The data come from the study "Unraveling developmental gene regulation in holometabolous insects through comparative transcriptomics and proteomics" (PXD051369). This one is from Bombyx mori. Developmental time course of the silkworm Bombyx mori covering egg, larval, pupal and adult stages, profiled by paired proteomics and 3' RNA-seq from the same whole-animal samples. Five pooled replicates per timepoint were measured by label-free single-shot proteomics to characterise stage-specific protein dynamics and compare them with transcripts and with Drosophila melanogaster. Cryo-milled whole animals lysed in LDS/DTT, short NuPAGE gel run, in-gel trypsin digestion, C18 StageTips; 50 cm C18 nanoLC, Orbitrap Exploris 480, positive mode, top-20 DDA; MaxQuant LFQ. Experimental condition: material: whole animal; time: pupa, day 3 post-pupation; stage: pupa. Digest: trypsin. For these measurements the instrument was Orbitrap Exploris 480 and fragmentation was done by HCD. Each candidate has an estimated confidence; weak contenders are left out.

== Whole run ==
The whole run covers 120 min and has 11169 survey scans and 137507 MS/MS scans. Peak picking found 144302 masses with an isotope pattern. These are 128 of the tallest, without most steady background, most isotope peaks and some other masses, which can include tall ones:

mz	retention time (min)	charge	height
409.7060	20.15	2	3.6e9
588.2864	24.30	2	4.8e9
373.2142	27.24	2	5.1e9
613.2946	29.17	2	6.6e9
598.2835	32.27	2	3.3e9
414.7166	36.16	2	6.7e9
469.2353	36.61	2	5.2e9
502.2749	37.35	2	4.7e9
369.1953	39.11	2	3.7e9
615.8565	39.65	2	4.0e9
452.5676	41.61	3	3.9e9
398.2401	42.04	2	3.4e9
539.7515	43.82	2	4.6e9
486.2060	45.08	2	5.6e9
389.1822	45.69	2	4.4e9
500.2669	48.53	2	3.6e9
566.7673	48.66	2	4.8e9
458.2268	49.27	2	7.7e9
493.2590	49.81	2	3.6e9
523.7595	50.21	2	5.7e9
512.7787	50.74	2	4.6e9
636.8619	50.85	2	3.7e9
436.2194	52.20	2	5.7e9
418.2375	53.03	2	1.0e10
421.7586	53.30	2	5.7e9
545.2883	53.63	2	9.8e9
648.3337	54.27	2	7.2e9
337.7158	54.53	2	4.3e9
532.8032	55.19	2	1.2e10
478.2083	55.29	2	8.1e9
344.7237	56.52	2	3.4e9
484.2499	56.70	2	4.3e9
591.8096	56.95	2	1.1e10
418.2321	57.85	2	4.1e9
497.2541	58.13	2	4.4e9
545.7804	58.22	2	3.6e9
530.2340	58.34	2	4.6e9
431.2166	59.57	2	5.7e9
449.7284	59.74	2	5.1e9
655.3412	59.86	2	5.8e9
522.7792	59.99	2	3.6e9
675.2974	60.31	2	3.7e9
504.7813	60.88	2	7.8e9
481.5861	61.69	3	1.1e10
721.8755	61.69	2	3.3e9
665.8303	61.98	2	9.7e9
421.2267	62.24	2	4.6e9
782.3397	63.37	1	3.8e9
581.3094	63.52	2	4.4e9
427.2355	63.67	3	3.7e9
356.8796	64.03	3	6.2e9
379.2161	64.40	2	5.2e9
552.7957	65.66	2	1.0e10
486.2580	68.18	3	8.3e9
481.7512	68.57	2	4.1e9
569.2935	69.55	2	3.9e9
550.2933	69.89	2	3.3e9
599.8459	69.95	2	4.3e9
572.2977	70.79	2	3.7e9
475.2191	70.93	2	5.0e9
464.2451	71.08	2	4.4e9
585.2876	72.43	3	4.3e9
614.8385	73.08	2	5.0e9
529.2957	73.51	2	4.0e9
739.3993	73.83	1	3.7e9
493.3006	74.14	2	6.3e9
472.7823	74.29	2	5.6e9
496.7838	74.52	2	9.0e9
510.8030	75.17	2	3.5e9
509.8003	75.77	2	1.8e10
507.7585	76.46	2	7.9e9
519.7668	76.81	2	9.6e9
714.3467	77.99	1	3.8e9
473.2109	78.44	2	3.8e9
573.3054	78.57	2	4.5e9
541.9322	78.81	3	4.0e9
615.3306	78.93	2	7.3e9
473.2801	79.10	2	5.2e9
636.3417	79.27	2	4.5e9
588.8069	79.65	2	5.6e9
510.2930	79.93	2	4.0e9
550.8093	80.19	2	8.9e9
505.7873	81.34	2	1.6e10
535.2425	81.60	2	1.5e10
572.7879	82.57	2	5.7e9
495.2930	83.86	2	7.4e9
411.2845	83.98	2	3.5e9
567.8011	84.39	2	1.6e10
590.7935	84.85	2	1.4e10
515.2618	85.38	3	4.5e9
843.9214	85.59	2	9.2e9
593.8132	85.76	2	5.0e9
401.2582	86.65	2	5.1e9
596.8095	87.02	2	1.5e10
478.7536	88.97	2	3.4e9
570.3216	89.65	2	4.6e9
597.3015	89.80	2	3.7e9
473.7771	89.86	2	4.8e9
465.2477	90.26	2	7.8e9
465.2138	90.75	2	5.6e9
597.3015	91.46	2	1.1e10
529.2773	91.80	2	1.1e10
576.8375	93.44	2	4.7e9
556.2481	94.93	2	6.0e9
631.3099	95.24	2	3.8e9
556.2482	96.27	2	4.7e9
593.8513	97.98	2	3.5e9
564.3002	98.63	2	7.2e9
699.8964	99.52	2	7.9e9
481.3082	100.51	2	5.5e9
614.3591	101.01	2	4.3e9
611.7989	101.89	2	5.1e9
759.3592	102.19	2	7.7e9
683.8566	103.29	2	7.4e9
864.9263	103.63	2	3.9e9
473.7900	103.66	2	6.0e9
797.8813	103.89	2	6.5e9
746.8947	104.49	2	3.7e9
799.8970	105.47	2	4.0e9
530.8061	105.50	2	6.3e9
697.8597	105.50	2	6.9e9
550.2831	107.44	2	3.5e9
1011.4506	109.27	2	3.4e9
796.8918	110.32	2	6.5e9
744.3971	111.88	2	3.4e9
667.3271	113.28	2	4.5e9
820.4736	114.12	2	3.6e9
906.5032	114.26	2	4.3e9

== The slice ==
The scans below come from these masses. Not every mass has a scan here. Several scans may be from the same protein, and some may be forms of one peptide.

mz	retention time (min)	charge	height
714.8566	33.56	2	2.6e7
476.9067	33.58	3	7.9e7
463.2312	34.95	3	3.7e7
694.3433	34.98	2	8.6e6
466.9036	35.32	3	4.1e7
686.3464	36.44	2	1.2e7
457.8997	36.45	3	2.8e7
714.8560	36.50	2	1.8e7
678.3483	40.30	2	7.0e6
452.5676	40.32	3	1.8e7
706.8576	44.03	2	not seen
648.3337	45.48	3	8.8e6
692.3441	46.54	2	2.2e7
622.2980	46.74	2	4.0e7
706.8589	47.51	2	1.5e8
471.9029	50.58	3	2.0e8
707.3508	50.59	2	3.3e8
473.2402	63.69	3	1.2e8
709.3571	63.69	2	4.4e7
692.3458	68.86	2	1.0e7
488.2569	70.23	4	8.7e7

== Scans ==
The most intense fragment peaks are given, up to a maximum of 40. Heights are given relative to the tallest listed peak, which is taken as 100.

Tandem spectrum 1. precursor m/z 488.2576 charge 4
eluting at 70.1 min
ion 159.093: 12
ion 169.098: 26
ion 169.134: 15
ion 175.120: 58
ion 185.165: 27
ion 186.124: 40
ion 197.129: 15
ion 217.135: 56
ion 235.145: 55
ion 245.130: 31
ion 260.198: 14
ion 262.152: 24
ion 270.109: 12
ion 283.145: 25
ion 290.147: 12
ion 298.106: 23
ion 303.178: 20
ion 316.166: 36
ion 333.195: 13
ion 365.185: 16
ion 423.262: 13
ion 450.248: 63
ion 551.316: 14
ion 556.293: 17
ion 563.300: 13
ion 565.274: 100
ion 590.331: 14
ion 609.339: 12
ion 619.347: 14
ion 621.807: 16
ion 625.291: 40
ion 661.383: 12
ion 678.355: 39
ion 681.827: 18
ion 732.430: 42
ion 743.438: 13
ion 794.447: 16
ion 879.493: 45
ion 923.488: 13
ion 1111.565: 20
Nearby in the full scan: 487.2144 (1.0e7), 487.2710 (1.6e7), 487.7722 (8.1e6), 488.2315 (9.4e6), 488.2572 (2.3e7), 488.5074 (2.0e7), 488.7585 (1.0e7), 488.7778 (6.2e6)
Fragment assignments: y2+ at 260.198, y3+ at 423.262, y4+ at 551.316, y6+ at 794.447, y7+ at 923.488, y9+ at 1111.565, y9++ at 556.293, y10++ at 621.807, y11++ at 678.355, y13+++ at 563.300, b2-H2O+ at 245.130, a2+ at 235.145, internal YFK[Carbamidomethyl]I at 609.339
Sequence: VYFK[Carbamidomethyl]IMSTEDKQYLK [about even]; [Carbamidomethyl]-VYFKIMSTEDKQYLK [less likely]
From: Low molecular mass lipoprotein PBMHP-6 (P09334), if the peptide is right

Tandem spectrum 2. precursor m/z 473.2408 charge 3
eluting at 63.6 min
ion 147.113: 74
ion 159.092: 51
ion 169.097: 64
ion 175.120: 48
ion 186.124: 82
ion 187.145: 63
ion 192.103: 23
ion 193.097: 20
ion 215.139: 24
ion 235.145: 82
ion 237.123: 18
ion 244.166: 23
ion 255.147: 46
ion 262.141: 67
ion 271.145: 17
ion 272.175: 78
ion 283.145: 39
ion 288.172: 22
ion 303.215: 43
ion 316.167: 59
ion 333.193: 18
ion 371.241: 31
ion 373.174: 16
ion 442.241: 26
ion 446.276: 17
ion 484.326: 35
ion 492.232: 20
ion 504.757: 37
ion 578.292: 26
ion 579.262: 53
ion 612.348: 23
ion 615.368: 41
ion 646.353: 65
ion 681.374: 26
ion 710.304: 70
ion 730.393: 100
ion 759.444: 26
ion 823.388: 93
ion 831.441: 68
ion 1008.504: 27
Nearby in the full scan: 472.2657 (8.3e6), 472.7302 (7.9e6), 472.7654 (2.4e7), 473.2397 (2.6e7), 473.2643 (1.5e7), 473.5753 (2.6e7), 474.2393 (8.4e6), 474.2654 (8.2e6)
Fragment assignments: y1+ at 147.113, y2+ at 262.141, y4+ at 492.232, y5+ at 579.262, y6+ at 710.304, y7+ at 823.388, y8+ at 1008.504, y8++ at 504.757, y9++ at 578.292, y3-H2O+ at 373.174, a2+ at 235.145, internal FK[Carbamidomethyl]I at 446.276
Sequence: VYFK[Carbamidomethyl]IMSTEDK [highly likely]
From: Low molecular mass lipoprotein PBMHP-6 (P09334)

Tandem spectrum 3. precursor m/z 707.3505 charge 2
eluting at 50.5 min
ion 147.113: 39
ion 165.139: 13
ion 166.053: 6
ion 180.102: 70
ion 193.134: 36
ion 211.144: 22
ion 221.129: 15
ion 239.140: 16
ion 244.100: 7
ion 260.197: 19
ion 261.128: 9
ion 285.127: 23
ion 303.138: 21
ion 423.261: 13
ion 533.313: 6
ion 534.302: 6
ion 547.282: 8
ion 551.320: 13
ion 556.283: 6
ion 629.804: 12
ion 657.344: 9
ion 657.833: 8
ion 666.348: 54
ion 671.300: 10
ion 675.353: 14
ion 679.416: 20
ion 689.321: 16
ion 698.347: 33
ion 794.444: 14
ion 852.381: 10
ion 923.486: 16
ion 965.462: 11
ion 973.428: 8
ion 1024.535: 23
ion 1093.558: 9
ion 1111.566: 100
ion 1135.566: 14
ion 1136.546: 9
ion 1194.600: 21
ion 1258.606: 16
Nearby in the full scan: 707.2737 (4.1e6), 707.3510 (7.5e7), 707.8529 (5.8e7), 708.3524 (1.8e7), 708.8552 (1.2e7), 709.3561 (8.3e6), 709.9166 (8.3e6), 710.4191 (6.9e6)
Fragment assignments: y1+ at 147.113, y2+ at 260.197, y3+ at 423.261, y4+ at 551.320, y5+ at 679.416, y6+ at 794.444, y7+ at 923.486, y8+ at 1024.535, y9+ at 1111.566, y9++ at 556.283, y10+ at 1258.606, y10++ at 629.804, b2+ at 303.138, y4-H2O+ at 533.313, y9-H2O+ at 1093.558, y9-H2O++ at 547.282, y10-CH4SO+ at 1194.600, b2-CH4SO+ at 239.140, b2-H2O+ at 285.127, b8-H2O+ at 973.428, precursor-CH4SO++ at 675.353, precursor-H2O++ at 698.347
Sequence: [Acetyl]-IM[Oxidation]STEDKQYLK [highly likely]
From: Low molecular mass lipoprotein PBMHP-6 (P09334)

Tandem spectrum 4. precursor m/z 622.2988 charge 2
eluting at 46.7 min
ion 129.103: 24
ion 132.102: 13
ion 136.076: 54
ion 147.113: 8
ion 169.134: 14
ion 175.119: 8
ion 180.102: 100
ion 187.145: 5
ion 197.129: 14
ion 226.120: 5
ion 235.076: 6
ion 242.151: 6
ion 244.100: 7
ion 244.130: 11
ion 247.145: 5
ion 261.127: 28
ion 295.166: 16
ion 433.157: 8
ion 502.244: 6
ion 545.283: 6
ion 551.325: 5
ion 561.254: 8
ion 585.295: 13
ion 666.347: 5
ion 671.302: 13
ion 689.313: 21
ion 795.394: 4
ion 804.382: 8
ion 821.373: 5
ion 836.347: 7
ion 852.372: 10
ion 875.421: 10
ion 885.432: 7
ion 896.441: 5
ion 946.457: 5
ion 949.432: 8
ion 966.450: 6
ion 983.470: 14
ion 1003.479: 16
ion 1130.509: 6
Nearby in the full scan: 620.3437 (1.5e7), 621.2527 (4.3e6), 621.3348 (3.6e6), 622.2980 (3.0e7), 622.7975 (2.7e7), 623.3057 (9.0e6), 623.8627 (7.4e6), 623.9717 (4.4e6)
Fragment assignments: y1+ at 132.102, y2+ at 295.166, y4+ at 551.325, y5+ at 666.347, y6+ at 795.394, y7+ at 896.441, y8+ at 983.470, y9+ at 1130.509, b2+ at 261.127, b7+ at 821.373, b8+ at 949.432, y8-NH3+ at 966.450, b2-CH4SO+ at 197.129, b8-CH4SO+ at 885.432, internal STED at 433.157, Y immonium at 136.076
Sequence: IM[Oxidation]STEDKQYL [almost certain]
From: Low molecular mass lipoprotein PBMHP-6 (P09334)

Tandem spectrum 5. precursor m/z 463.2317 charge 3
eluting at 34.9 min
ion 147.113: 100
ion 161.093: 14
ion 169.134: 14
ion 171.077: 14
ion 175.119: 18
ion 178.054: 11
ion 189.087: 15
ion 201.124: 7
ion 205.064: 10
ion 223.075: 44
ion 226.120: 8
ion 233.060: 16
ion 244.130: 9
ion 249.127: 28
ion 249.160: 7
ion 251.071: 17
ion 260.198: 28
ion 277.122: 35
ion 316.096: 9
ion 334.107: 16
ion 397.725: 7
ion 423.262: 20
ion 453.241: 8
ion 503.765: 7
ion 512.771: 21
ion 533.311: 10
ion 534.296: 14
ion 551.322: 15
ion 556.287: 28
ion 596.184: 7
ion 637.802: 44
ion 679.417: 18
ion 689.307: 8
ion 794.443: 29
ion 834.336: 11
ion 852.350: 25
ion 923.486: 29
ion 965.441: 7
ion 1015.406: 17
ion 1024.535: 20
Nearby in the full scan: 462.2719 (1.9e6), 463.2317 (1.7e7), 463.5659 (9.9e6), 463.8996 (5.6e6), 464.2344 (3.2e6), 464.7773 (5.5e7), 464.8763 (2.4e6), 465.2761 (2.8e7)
Compared with scan 3, this peptide measures about 26.01 Da lighter. The peaks in common include that scan's y2+, y3+, y4+, y5+, y6+, y7+, y8+ and y9++. Moved by the same mass: scan 3's b2+ to 277.122.
Fragment assignments: y1+ at 147.113, y2+ at 260.198, y3+ at 423.262, y4+ at 551.322, y5+ at 679.417, y6+ at 794.443, y6++ at 397.725, y7+ at 923.486, y8+ at 1024.535, y8++ at 512.771, y9++ at 556.287, y10++ at 637.802, b2+ at 277.122, y4-H2O+ at 533.311, y4-NH3+ at 534.296, y7-H2O++ at 453.241, y8-H2O++ at 503.765, a2+ at 249.127, internal ST-CO at 161.093, internal ST-H2O at 171.077, internal ST at 189.087, internal M[Dioxidation]S-CO at 223.075, internal M[Dioxidation]S-H2O at 233.060, internal DK at 244.130, internal M[Dioxidation]S at 251.071
Sequence: IM[Dioxidation]STEDKQYLK [highly likely]
From: Low molecular mass lipoprotein PBMHP-6 (P09334)

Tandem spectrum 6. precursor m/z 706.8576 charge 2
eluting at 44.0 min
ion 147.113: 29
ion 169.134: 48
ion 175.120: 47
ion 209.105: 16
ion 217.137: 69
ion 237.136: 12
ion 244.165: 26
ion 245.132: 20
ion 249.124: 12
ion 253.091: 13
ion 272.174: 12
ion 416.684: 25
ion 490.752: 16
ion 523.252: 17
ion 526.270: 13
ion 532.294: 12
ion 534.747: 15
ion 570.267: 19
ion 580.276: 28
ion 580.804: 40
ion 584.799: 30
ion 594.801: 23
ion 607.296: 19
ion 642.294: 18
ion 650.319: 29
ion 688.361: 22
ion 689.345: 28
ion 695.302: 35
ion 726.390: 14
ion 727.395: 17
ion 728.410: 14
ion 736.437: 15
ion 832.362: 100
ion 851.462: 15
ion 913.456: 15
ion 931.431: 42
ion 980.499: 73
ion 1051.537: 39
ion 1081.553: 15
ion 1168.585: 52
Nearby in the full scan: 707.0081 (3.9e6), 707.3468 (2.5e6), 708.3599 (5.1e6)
Fragment assignments: y1+ at 147.113, y5+ at 736.437, y6+ at 851.462, y7+ at 980.499, y7++ at 490.752, y8+ at 1081.553, y9+ at 1168.585, y9++ at 584.799, y10++ at 650.319, b2+ at 245.132, a2+ at 217.137
Sequence: IMSTEDK[Carbamidomethyl]QYLK [more likely than not]
From: Low molecular mass lipoprotein PBMHP-6 (P09334), if the peptide is right

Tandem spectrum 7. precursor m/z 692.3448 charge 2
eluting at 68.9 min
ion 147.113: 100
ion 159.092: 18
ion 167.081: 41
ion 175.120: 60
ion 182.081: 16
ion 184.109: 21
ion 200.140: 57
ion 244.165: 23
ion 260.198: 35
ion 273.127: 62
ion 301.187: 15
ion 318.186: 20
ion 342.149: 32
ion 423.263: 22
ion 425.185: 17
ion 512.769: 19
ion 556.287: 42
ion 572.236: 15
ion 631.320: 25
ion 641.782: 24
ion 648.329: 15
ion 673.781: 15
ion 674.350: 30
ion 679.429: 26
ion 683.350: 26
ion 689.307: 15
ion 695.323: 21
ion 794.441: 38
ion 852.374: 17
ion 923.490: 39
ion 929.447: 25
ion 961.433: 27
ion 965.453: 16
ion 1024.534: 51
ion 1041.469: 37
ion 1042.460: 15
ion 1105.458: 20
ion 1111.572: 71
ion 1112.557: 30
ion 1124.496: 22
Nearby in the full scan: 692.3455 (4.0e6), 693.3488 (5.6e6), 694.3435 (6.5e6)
Relative to scan 5, this peptide measures about 4.00 Da lighter. Recurring here: scan 5's y1+, y2+, y3+, y6+, y7+, y8+, y8++ and y9++. Moved by the same mass: that scan's b2+ to 273.127.
Fragment assignments: y1+ at 147.113, y2+ at 260.198, y3+ at 423.263, y6+ at 794.441, y7+ at 923.490, y8+ at 1024.534, y8++ at 512.769, y9+ at 1111.572, y9++ at 556.287, b2+ at 273.127, b8+ at 961.433, b9+ at 1124.496, b3-H2O+ at 342.149, b5-H2O+ at 572.236
Sequence: [Formyl]-IMSTEDKQYLK [more likely than not]
From: Low molecular mass lipoprotein PBMHP-6 (P09334), if the peptide is right

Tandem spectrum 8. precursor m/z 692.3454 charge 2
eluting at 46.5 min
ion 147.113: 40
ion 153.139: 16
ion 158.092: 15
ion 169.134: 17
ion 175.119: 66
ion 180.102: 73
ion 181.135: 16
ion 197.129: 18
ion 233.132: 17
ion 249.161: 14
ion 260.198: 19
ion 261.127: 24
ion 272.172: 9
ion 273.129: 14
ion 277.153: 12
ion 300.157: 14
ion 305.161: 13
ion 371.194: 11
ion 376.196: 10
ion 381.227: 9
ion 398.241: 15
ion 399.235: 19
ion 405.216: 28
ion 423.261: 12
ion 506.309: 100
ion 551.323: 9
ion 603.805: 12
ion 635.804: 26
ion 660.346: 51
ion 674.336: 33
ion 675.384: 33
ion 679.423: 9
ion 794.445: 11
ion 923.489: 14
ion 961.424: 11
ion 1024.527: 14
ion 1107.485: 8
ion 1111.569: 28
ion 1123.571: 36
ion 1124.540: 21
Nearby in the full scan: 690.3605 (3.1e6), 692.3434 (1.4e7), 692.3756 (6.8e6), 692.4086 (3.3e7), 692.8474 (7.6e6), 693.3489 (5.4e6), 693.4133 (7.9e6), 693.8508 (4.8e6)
Relative to scan 5, the neutral mass is about 4.00 Da lighter. Shared peaks include that scan's y1+, y2+, y3+, y4+, y5+, y6+, y7+ and y8+. Moved by the same mass: that scan's b2+ to 273.129.
Fragment assignments: y1+ at 147.113, y2+ at 260.198, y3+ at 423.261, y4+ at 551.323, y5+ at 679.423, y6+ at 794.445, y7+ at 923.489, y8+ at 1024.527, y9+ at 1111.569, b2+ at 273.129, b8+ at 961.424, b9-NH3+ at 1107.485, internal QYL at 405.216
Sequence: [Formyl]-IMSTEDKQYLK [more likely than not]
From: Low molecular mass lipoprotein PBMHP-6 (P09334), if the peptide is right

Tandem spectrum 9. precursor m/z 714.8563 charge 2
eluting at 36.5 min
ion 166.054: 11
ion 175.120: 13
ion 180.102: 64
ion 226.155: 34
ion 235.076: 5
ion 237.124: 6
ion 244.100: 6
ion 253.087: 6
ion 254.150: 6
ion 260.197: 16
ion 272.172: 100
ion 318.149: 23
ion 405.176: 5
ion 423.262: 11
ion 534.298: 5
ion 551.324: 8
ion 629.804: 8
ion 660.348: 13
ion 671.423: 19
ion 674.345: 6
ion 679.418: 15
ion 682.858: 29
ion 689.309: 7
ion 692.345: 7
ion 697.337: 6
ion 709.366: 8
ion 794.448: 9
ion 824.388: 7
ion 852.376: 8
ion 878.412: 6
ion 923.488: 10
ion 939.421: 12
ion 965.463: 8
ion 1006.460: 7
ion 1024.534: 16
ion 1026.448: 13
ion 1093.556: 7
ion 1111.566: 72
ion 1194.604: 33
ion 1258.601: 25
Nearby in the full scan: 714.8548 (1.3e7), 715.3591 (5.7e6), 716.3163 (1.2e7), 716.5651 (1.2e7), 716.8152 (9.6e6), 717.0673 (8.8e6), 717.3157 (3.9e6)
Against scan 3, this peptide measures about 15.01 Da heavier. Shared peaks include scan 3's y4+, y5+, y6+, y7+, y8+, y9+, y10+ and y10++. Moved by the same mass: scan 3's b2+ to 318.149.
Fragment assignments: y2+ at 260.197, y3+ at 423.262, y4+ at 551.324, y5+ at 679.418, y6+ at 794.448, y7+ at 923.488, y8+ at 1024.534, y9+ at 1111.566, y10+ at 1258.601, y10++ at 629.804, b2+ at 318.149, b8+ at 1006.460, y4-NH3+ at 534.298, y9-H2O+ at 1093.556, y10-CH4SO+ at 1194.604, b2-CH4SO+ at 254.150, precursor-CH4SO++ at 682.858
Sequence: [Carbamidomethyl]-IM[Oxidation]STEDKQYLK [highly likely]
From: Low molecular mass lipoprotein PBMHP-6 (P09334)

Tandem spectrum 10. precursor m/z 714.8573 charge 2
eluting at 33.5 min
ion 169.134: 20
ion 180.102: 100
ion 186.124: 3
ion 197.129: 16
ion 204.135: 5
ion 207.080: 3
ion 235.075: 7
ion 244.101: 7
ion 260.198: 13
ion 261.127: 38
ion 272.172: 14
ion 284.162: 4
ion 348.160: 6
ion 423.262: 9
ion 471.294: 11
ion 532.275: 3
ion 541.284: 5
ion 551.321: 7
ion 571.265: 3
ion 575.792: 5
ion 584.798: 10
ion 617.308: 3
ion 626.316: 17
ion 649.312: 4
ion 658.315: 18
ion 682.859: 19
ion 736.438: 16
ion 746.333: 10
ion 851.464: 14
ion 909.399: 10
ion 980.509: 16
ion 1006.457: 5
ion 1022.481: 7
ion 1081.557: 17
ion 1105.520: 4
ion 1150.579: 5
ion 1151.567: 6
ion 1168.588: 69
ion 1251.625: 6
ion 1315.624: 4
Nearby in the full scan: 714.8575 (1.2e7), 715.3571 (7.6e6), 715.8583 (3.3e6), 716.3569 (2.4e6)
Same precursor as scan 9, but 3 min earlier. A modification may sit on another residue here, which would move the fragments between the two sites. Recurring here: scan 9's b8+, y2+, y3+ and y4+.
Fragment assignments: y2+ at 260.198, y3+ at 423.262, y4+ at 551.321, y5+ at 736.438, y6+ at 851.464, y7+ at 980.509, y8+ at 1081.557, y8++ at 541.284, y9+ at 1168.588, y9++ at 584.798, y10+ at 1315.624, y10++ at 658.315, b2+ at 261.127, b3+ at 348.160, b8+ at 1006.457, y8-H2O++ at 532.275, y9-H2O+ at 1150.579, y9-NH3+ at 1151.567, y9-H2O++ at 575.792, y10-CH4SO+ at 1251.625, y10-CH4SO++ at 626.316, y10-H2O++ at 649.312, b2-CH4SO+ at 197.129, b3-CH4SO+ at 284.162, b9-CH4SO+ at 1105.520, precursor-CH4SO++ at 682.859, internal M[Oxidation]S-CO at 207.080, internal M[Oxidation]S at 235.075
Sequence: IM[Oxidation]STEDK[Carbamidomethyl]QYLK [highly likely]
From: Low molecular mass lipoprotein PBMHP-6 (P09334)

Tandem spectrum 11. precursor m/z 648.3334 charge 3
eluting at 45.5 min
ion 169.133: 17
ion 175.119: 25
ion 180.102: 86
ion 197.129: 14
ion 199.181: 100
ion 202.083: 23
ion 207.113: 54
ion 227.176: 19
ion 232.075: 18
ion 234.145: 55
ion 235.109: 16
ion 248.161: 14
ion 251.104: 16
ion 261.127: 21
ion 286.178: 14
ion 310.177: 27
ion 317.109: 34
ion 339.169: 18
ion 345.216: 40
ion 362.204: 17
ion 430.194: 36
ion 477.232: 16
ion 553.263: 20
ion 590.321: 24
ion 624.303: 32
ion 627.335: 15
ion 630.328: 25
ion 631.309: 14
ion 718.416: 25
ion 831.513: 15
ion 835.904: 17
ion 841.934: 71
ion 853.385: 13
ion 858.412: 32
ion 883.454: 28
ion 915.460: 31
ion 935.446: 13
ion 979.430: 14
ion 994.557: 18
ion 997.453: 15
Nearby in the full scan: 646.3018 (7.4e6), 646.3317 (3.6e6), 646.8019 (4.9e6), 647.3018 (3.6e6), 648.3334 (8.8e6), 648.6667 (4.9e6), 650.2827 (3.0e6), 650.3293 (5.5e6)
Compared with scan 10, the neutral mass is about 514.28 Da heavier. Recurring here: scan 10's b2+. Moved by the same mass, divided by the ion's charge: scan 10's y9++ to 841.934 (y14++ here), y10++ to 915.460 (y15++ here).
Fragment assignments: y2+ at 248.161, y3+ at 362.204, y4+ at 477.232, y5+ at 590.321, y6+ at 718.416, y8+ at 994.557, y14++ at 841.934, y15++ at 915.460, b2+ at 261.127, y15-CH4SO++ at 883.454, b2-CH4SO+ at 197.129
Sequence: IM[Oxidation]STEDKQYLKLDNTK [almost certain]
From: Low molecular mass lipoprotein PBMHP-6 (P09334)

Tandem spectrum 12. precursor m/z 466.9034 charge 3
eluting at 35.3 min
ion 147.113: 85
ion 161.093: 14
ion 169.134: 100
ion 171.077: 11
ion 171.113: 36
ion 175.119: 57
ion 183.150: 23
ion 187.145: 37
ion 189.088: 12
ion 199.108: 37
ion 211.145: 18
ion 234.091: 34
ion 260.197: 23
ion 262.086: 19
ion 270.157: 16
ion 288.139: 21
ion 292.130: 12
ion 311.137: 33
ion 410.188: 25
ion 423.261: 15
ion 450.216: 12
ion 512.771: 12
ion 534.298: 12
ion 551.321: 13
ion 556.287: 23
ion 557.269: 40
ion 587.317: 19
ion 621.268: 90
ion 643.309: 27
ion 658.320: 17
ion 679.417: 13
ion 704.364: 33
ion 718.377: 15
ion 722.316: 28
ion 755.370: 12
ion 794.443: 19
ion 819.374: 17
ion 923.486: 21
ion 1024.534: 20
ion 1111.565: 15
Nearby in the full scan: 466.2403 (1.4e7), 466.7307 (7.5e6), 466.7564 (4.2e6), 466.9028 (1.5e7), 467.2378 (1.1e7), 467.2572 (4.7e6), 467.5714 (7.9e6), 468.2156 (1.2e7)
Fragment assignments: y1+ at 147.113, y2+ at 260.197, y3+ at 423.261, y4+ at 551.321, y5+ at 679.417, y6+ at 794.443, y7+ at 923.486, y8+ at 1024.534, y8++ at 512.771, y9+ at 1111.565, y9++ at 556.287, b2+ at 288.139, y4-NH3+ at 534.298
Sequence: [Carbamyl]-IMSTEDKQYLK [less likely]
From: Low molecular mass lipoprotein PBMHP-6 (P09334), if the peptide is right

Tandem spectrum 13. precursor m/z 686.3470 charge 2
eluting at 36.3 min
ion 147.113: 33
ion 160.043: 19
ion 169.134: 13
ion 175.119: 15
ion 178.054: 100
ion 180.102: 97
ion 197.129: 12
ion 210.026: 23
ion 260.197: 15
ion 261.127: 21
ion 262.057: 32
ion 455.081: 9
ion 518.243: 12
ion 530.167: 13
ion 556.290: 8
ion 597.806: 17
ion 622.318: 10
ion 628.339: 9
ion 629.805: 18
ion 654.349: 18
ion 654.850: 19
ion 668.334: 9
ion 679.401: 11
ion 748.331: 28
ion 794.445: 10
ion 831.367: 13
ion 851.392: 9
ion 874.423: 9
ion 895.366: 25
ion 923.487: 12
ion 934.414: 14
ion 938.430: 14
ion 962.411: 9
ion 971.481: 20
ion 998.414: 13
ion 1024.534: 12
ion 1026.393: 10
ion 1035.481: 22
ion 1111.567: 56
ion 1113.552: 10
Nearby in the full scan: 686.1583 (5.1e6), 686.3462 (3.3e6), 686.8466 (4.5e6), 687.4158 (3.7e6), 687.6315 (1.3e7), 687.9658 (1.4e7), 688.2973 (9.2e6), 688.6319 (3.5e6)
Relative to scan 9, the neutral mass is about 57.02 Da lighter. Shared peaks include scan 9's y2+, y6+, y7+, y8+, y9+ and y10++. Shifted by that mass: scan 9's b2+ to 261.127.
Fragment assignments: y1+ at 147.113, y2+ at 260.197, y6+ at 794.445, y7+ at 923.487, y8+ at 1024.534, y9+ at 1111.567, y9++ at 556.290, y10++ at 629.805, b2+ at 261.127, y10-CH4SO++ at 597.806, b2-CH4SO+ at 197.129, precursor-CH4SO++ at 654.349, precursor-CH4SO++ isotope at 654.850
Sequence: IM[Oxidation]STEDKQYLK [almost certain]
From: Low molecular mass lipoprotein PBMHP-6 (P09334)

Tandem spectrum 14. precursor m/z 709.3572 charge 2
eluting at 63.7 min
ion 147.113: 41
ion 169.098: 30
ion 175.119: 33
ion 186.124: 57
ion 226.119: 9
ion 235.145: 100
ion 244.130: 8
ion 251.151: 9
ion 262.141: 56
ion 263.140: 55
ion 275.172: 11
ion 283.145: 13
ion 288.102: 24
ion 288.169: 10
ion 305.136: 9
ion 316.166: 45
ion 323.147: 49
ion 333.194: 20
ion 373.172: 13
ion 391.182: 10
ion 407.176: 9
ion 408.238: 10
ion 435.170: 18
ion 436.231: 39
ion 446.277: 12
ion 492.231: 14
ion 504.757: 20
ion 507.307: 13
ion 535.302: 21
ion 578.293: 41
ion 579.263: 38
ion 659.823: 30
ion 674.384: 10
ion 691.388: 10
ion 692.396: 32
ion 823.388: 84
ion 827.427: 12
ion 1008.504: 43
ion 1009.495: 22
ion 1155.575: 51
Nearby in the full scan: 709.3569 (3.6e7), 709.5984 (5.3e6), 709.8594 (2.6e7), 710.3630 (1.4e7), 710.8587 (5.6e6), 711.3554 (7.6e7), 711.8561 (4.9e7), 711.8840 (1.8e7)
Same neutral mass as scan 2, at another charge and at about the same time. Recurring here: scan 2's y1+, y2+, y4+, y5+, y7+, y8+, y8++ and y9++.
Fragment assignments: y1+ at 147.113, y2+ at 262.141, y3+ at 391.182, y4+ at 492.231, y5+ at 579.263, y7+ at 823.388, y8+ at 1008.504, y8++ at 504.757, y9+ at 1155.575, y9++ at 578.293, y10++ at 659.823, b2+ at 263.140, y2-H2O+ at 244.130, y3-H2O+ at 373.172, b5-NH3+ at 691.388, a2+ at 235.145, internal FK[Carbamidomethyl] at 333.194, internal FK[Carbamidomethyl]I at 446.277
Sequence: VYFK[Carbamidomethyl]IMSTEDK [highly likely]
From: Low molecular mass lipoprotein PBMHP-6 (P09334)

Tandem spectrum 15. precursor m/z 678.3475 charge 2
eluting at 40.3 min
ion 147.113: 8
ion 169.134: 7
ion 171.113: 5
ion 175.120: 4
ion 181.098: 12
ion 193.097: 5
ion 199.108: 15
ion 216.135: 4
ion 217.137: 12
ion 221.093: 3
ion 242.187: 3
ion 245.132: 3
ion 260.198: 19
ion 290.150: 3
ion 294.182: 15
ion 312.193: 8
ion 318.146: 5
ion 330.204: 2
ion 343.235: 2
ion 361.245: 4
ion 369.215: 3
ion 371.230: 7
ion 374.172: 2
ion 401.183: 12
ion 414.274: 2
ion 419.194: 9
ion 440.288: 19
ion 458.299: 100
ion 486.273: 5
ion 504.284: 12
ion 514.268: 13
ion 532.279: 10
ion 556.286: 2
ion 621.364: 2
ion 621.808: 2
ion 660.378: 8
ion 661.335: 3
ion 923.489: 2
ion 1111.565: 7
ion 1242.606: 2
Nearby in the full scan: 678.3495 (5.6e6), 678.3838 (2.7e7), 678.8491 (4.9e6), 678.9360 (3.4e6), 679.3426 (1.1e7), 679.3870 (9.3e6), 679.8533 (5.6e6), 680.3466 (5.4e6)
Relative to scan 13, the neutral mass is about 16.00 Da lighter. Recurring here: that scan's y1+, y2+, y7+, y9+ and y9++. Moved by the same mass, divided by the ion's charge: that scan's b2+ to 245.132, y10++ to 621.808.
Fragment assignments: y1+ at 147.113, y2+ at 260.198, y7+ at 923.489, y9+ at 1111.565, y9++ at 556.286, y10+ at 1242.606, y10++ at 621.808, b2+ at 245.132, y2-H2O+ at 242.187, a2+ at 217.137
Sequence: IMSTEDKQYLK [almost certain]
From: Low molecular mass lipoprotein PBMHP-6 (P09334)

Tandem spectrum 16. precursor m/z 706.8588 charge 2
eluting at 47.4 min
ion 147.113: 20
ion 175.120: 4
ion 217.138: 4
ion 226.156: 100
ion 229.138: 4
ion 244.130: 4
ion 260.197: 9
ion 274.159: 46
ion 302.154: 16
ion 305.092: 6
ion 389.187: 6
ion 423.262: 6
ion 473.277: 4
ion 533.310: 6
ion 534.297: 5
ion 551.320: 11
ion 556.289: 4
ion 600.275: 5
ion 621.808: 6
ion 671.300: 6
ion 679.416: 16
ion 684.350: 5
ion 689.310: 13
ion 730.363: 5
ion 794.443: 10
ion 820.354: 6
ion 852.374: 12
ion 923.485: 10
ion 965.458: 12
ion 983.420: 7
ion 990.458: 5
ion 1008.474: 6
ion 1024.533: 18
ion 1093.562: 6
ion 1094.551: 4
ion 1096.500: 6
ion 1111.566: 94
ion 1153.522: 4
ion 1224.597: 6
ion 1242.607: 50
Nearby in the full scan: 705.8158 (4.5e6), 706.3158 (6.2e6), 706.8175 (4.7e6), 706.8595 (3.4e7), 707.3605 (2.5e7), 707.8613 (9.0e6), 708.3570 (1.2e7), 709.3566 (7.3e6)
Relative to scan 15, the neutral mass is about 57.02 Da heavier. Recurring here: that scan's y1+, y2+, y7+, y9+, y9++, y10+ and y10++. Moved by the same mass: scan 15's b2+ to 302.154.
Fragment assignments: y1+ at 147.113, y2+ at 260.197, y3+ at 423.262, y4+ at 551.320, y5+ at 679.416, y6+ at 794.443, y7+ at 923.485, y8+ at 1024.533, y9+ at 1111.566, y9++ at 556.289, y10+ at 1242.607, y10++ at 621.808, b2+ at 302.154, b3+ at 389.187, b8+ at 990.458, b9+ at 1153.522, y4-H2O+ at 533.310, y4-NH3+ at 534.297, y9-H2O+ at 1093.562, y10-H2O+ at 1224.597, a2+ at 274.159, internal DK at 244.130
Sequence: [Carbamidomethyl]-IMSTEDKQYLK [more likely than not]
From: Low molecular mass lipoprotein PBMHP-6 (P09334), if the peptide is right

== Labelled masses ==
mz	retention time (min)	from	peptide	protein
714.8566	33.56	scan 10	IM[Oxidation]STEDK[Carbamidomethyl]QYLK	Low molecular mass lipoprotein PBMHP-6 (P09334)
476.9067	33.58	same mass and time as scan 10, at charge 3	IM[Oxidation]STEDK[Carbamidomethyl]QYLK	Low molecular mass lipoprotein PBMHP-6 (P09334)
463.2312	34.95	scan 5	IM[Dioxidation]STEDKQYLK	Low molecular mass lipoprotein PBMHP-6 (P09334)
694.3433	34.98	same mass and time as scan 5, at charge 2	IM[Dioxidation]STEDKQYLK	Low molecular mass lipoprotein PBMHP-6 (P09334)
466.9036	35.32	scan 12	[Carbamyl]-IMSTEDKQYLK (only a guess)	Low molecular mass lipoprotein PBMHP-6 (P09334), if the peptide is right
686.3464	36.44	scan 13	IM[Oxidation]STEDKQYLK	Low molecular mass lipoprotein PBMHP-6 (P09334)
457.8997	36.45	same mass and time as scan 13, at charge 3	IM[Oxidation]STEDKQYLK	Low molecular mass lipoprotein PBMHP-6 (P09334)
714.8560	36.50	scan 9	[Carbamidomethyl]-IM[Oxidation]STEDKQYLK	Low molecular mass lipoprotein PBMHP-6 (P09334)
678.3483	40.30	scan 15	IMSTEDKQYLK	Low molecular mass lipoprotein PBMHP-6 (P09334)
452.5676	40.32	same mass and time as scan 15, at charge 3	IMSTEDKQYLK	Low molecular mass lipoprotein PBMHP-6 (P09334)
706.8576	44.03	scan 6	IMSTEDK[Carbamidomethyl]QYLK (uncertain)	Low molecular mass lipoprotein PBMHP-6 (P09334), if the peptide is right
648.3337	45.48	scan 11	IM[Oxidation]STEDKQYLKLDNTK	Low molecular mass lipoprotein PBMHP-6 (P09334)
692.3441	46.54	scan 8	[Formyl]-IMSTEDKQYLK (uncertain)	Low molecular mass lipoprotein PBMHP-6 (P09334), if the peptide is right
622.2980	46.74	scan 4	IM[Oxidation]STEDKQYL	Low molecular mass lipoprotein PBMHP-6 (P09334)
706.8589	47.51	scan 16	[Carbamidomethyl]-IMSTEDKQYLK (uncertain)	Low molecular mass lipoprotein PBMHP-6 (P09334), if the peptide is right
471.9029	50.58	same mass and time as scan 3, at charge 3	[Acetyl]-IM[Oxidation]STEDKQYLK	Low molecular mass lipoprotein PBMHP-6 (P09334)
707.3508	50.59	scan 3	[Acetyl]-IM[Oxidation]STEDKQYLK	Low molecular mass lipoprotein PBMHP-6 (P09334)
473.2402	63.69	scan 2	VYFK[Carbamidomethyl]IMSTEDK	Low molecular mass lipoprotein PBMHP-6 (P09334)
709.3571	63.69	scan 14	VYFK[Carbamidomethyl]IMSTEDK	Low molecular mass lipoprotein PBMHP-6 (P09334)
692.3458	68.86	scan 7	[Formyl]-IMSTEDKQYLK (uncertain)	Low molecular mass lipoprotein PBMHP-6 (P09334), if the peptide is right
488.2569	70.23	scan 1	VYFK[Carbamidomethyl]IMSTEDKQYLK (uncertain)	Low molecular mass lipoprotein PBMHP-6 (P09334), if the peptide is right

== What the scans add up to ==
- Scans 2, 3, 4, 5, 9, 10, 11, 13, 14 and 15: 4 peptides of Low molecular mass lipoprotein PBMHP-6 (P09334). These scans cover residues 157-176 of its 256 residues. Scans 1, 6, 7, 8, 12 and 16 may belong here too.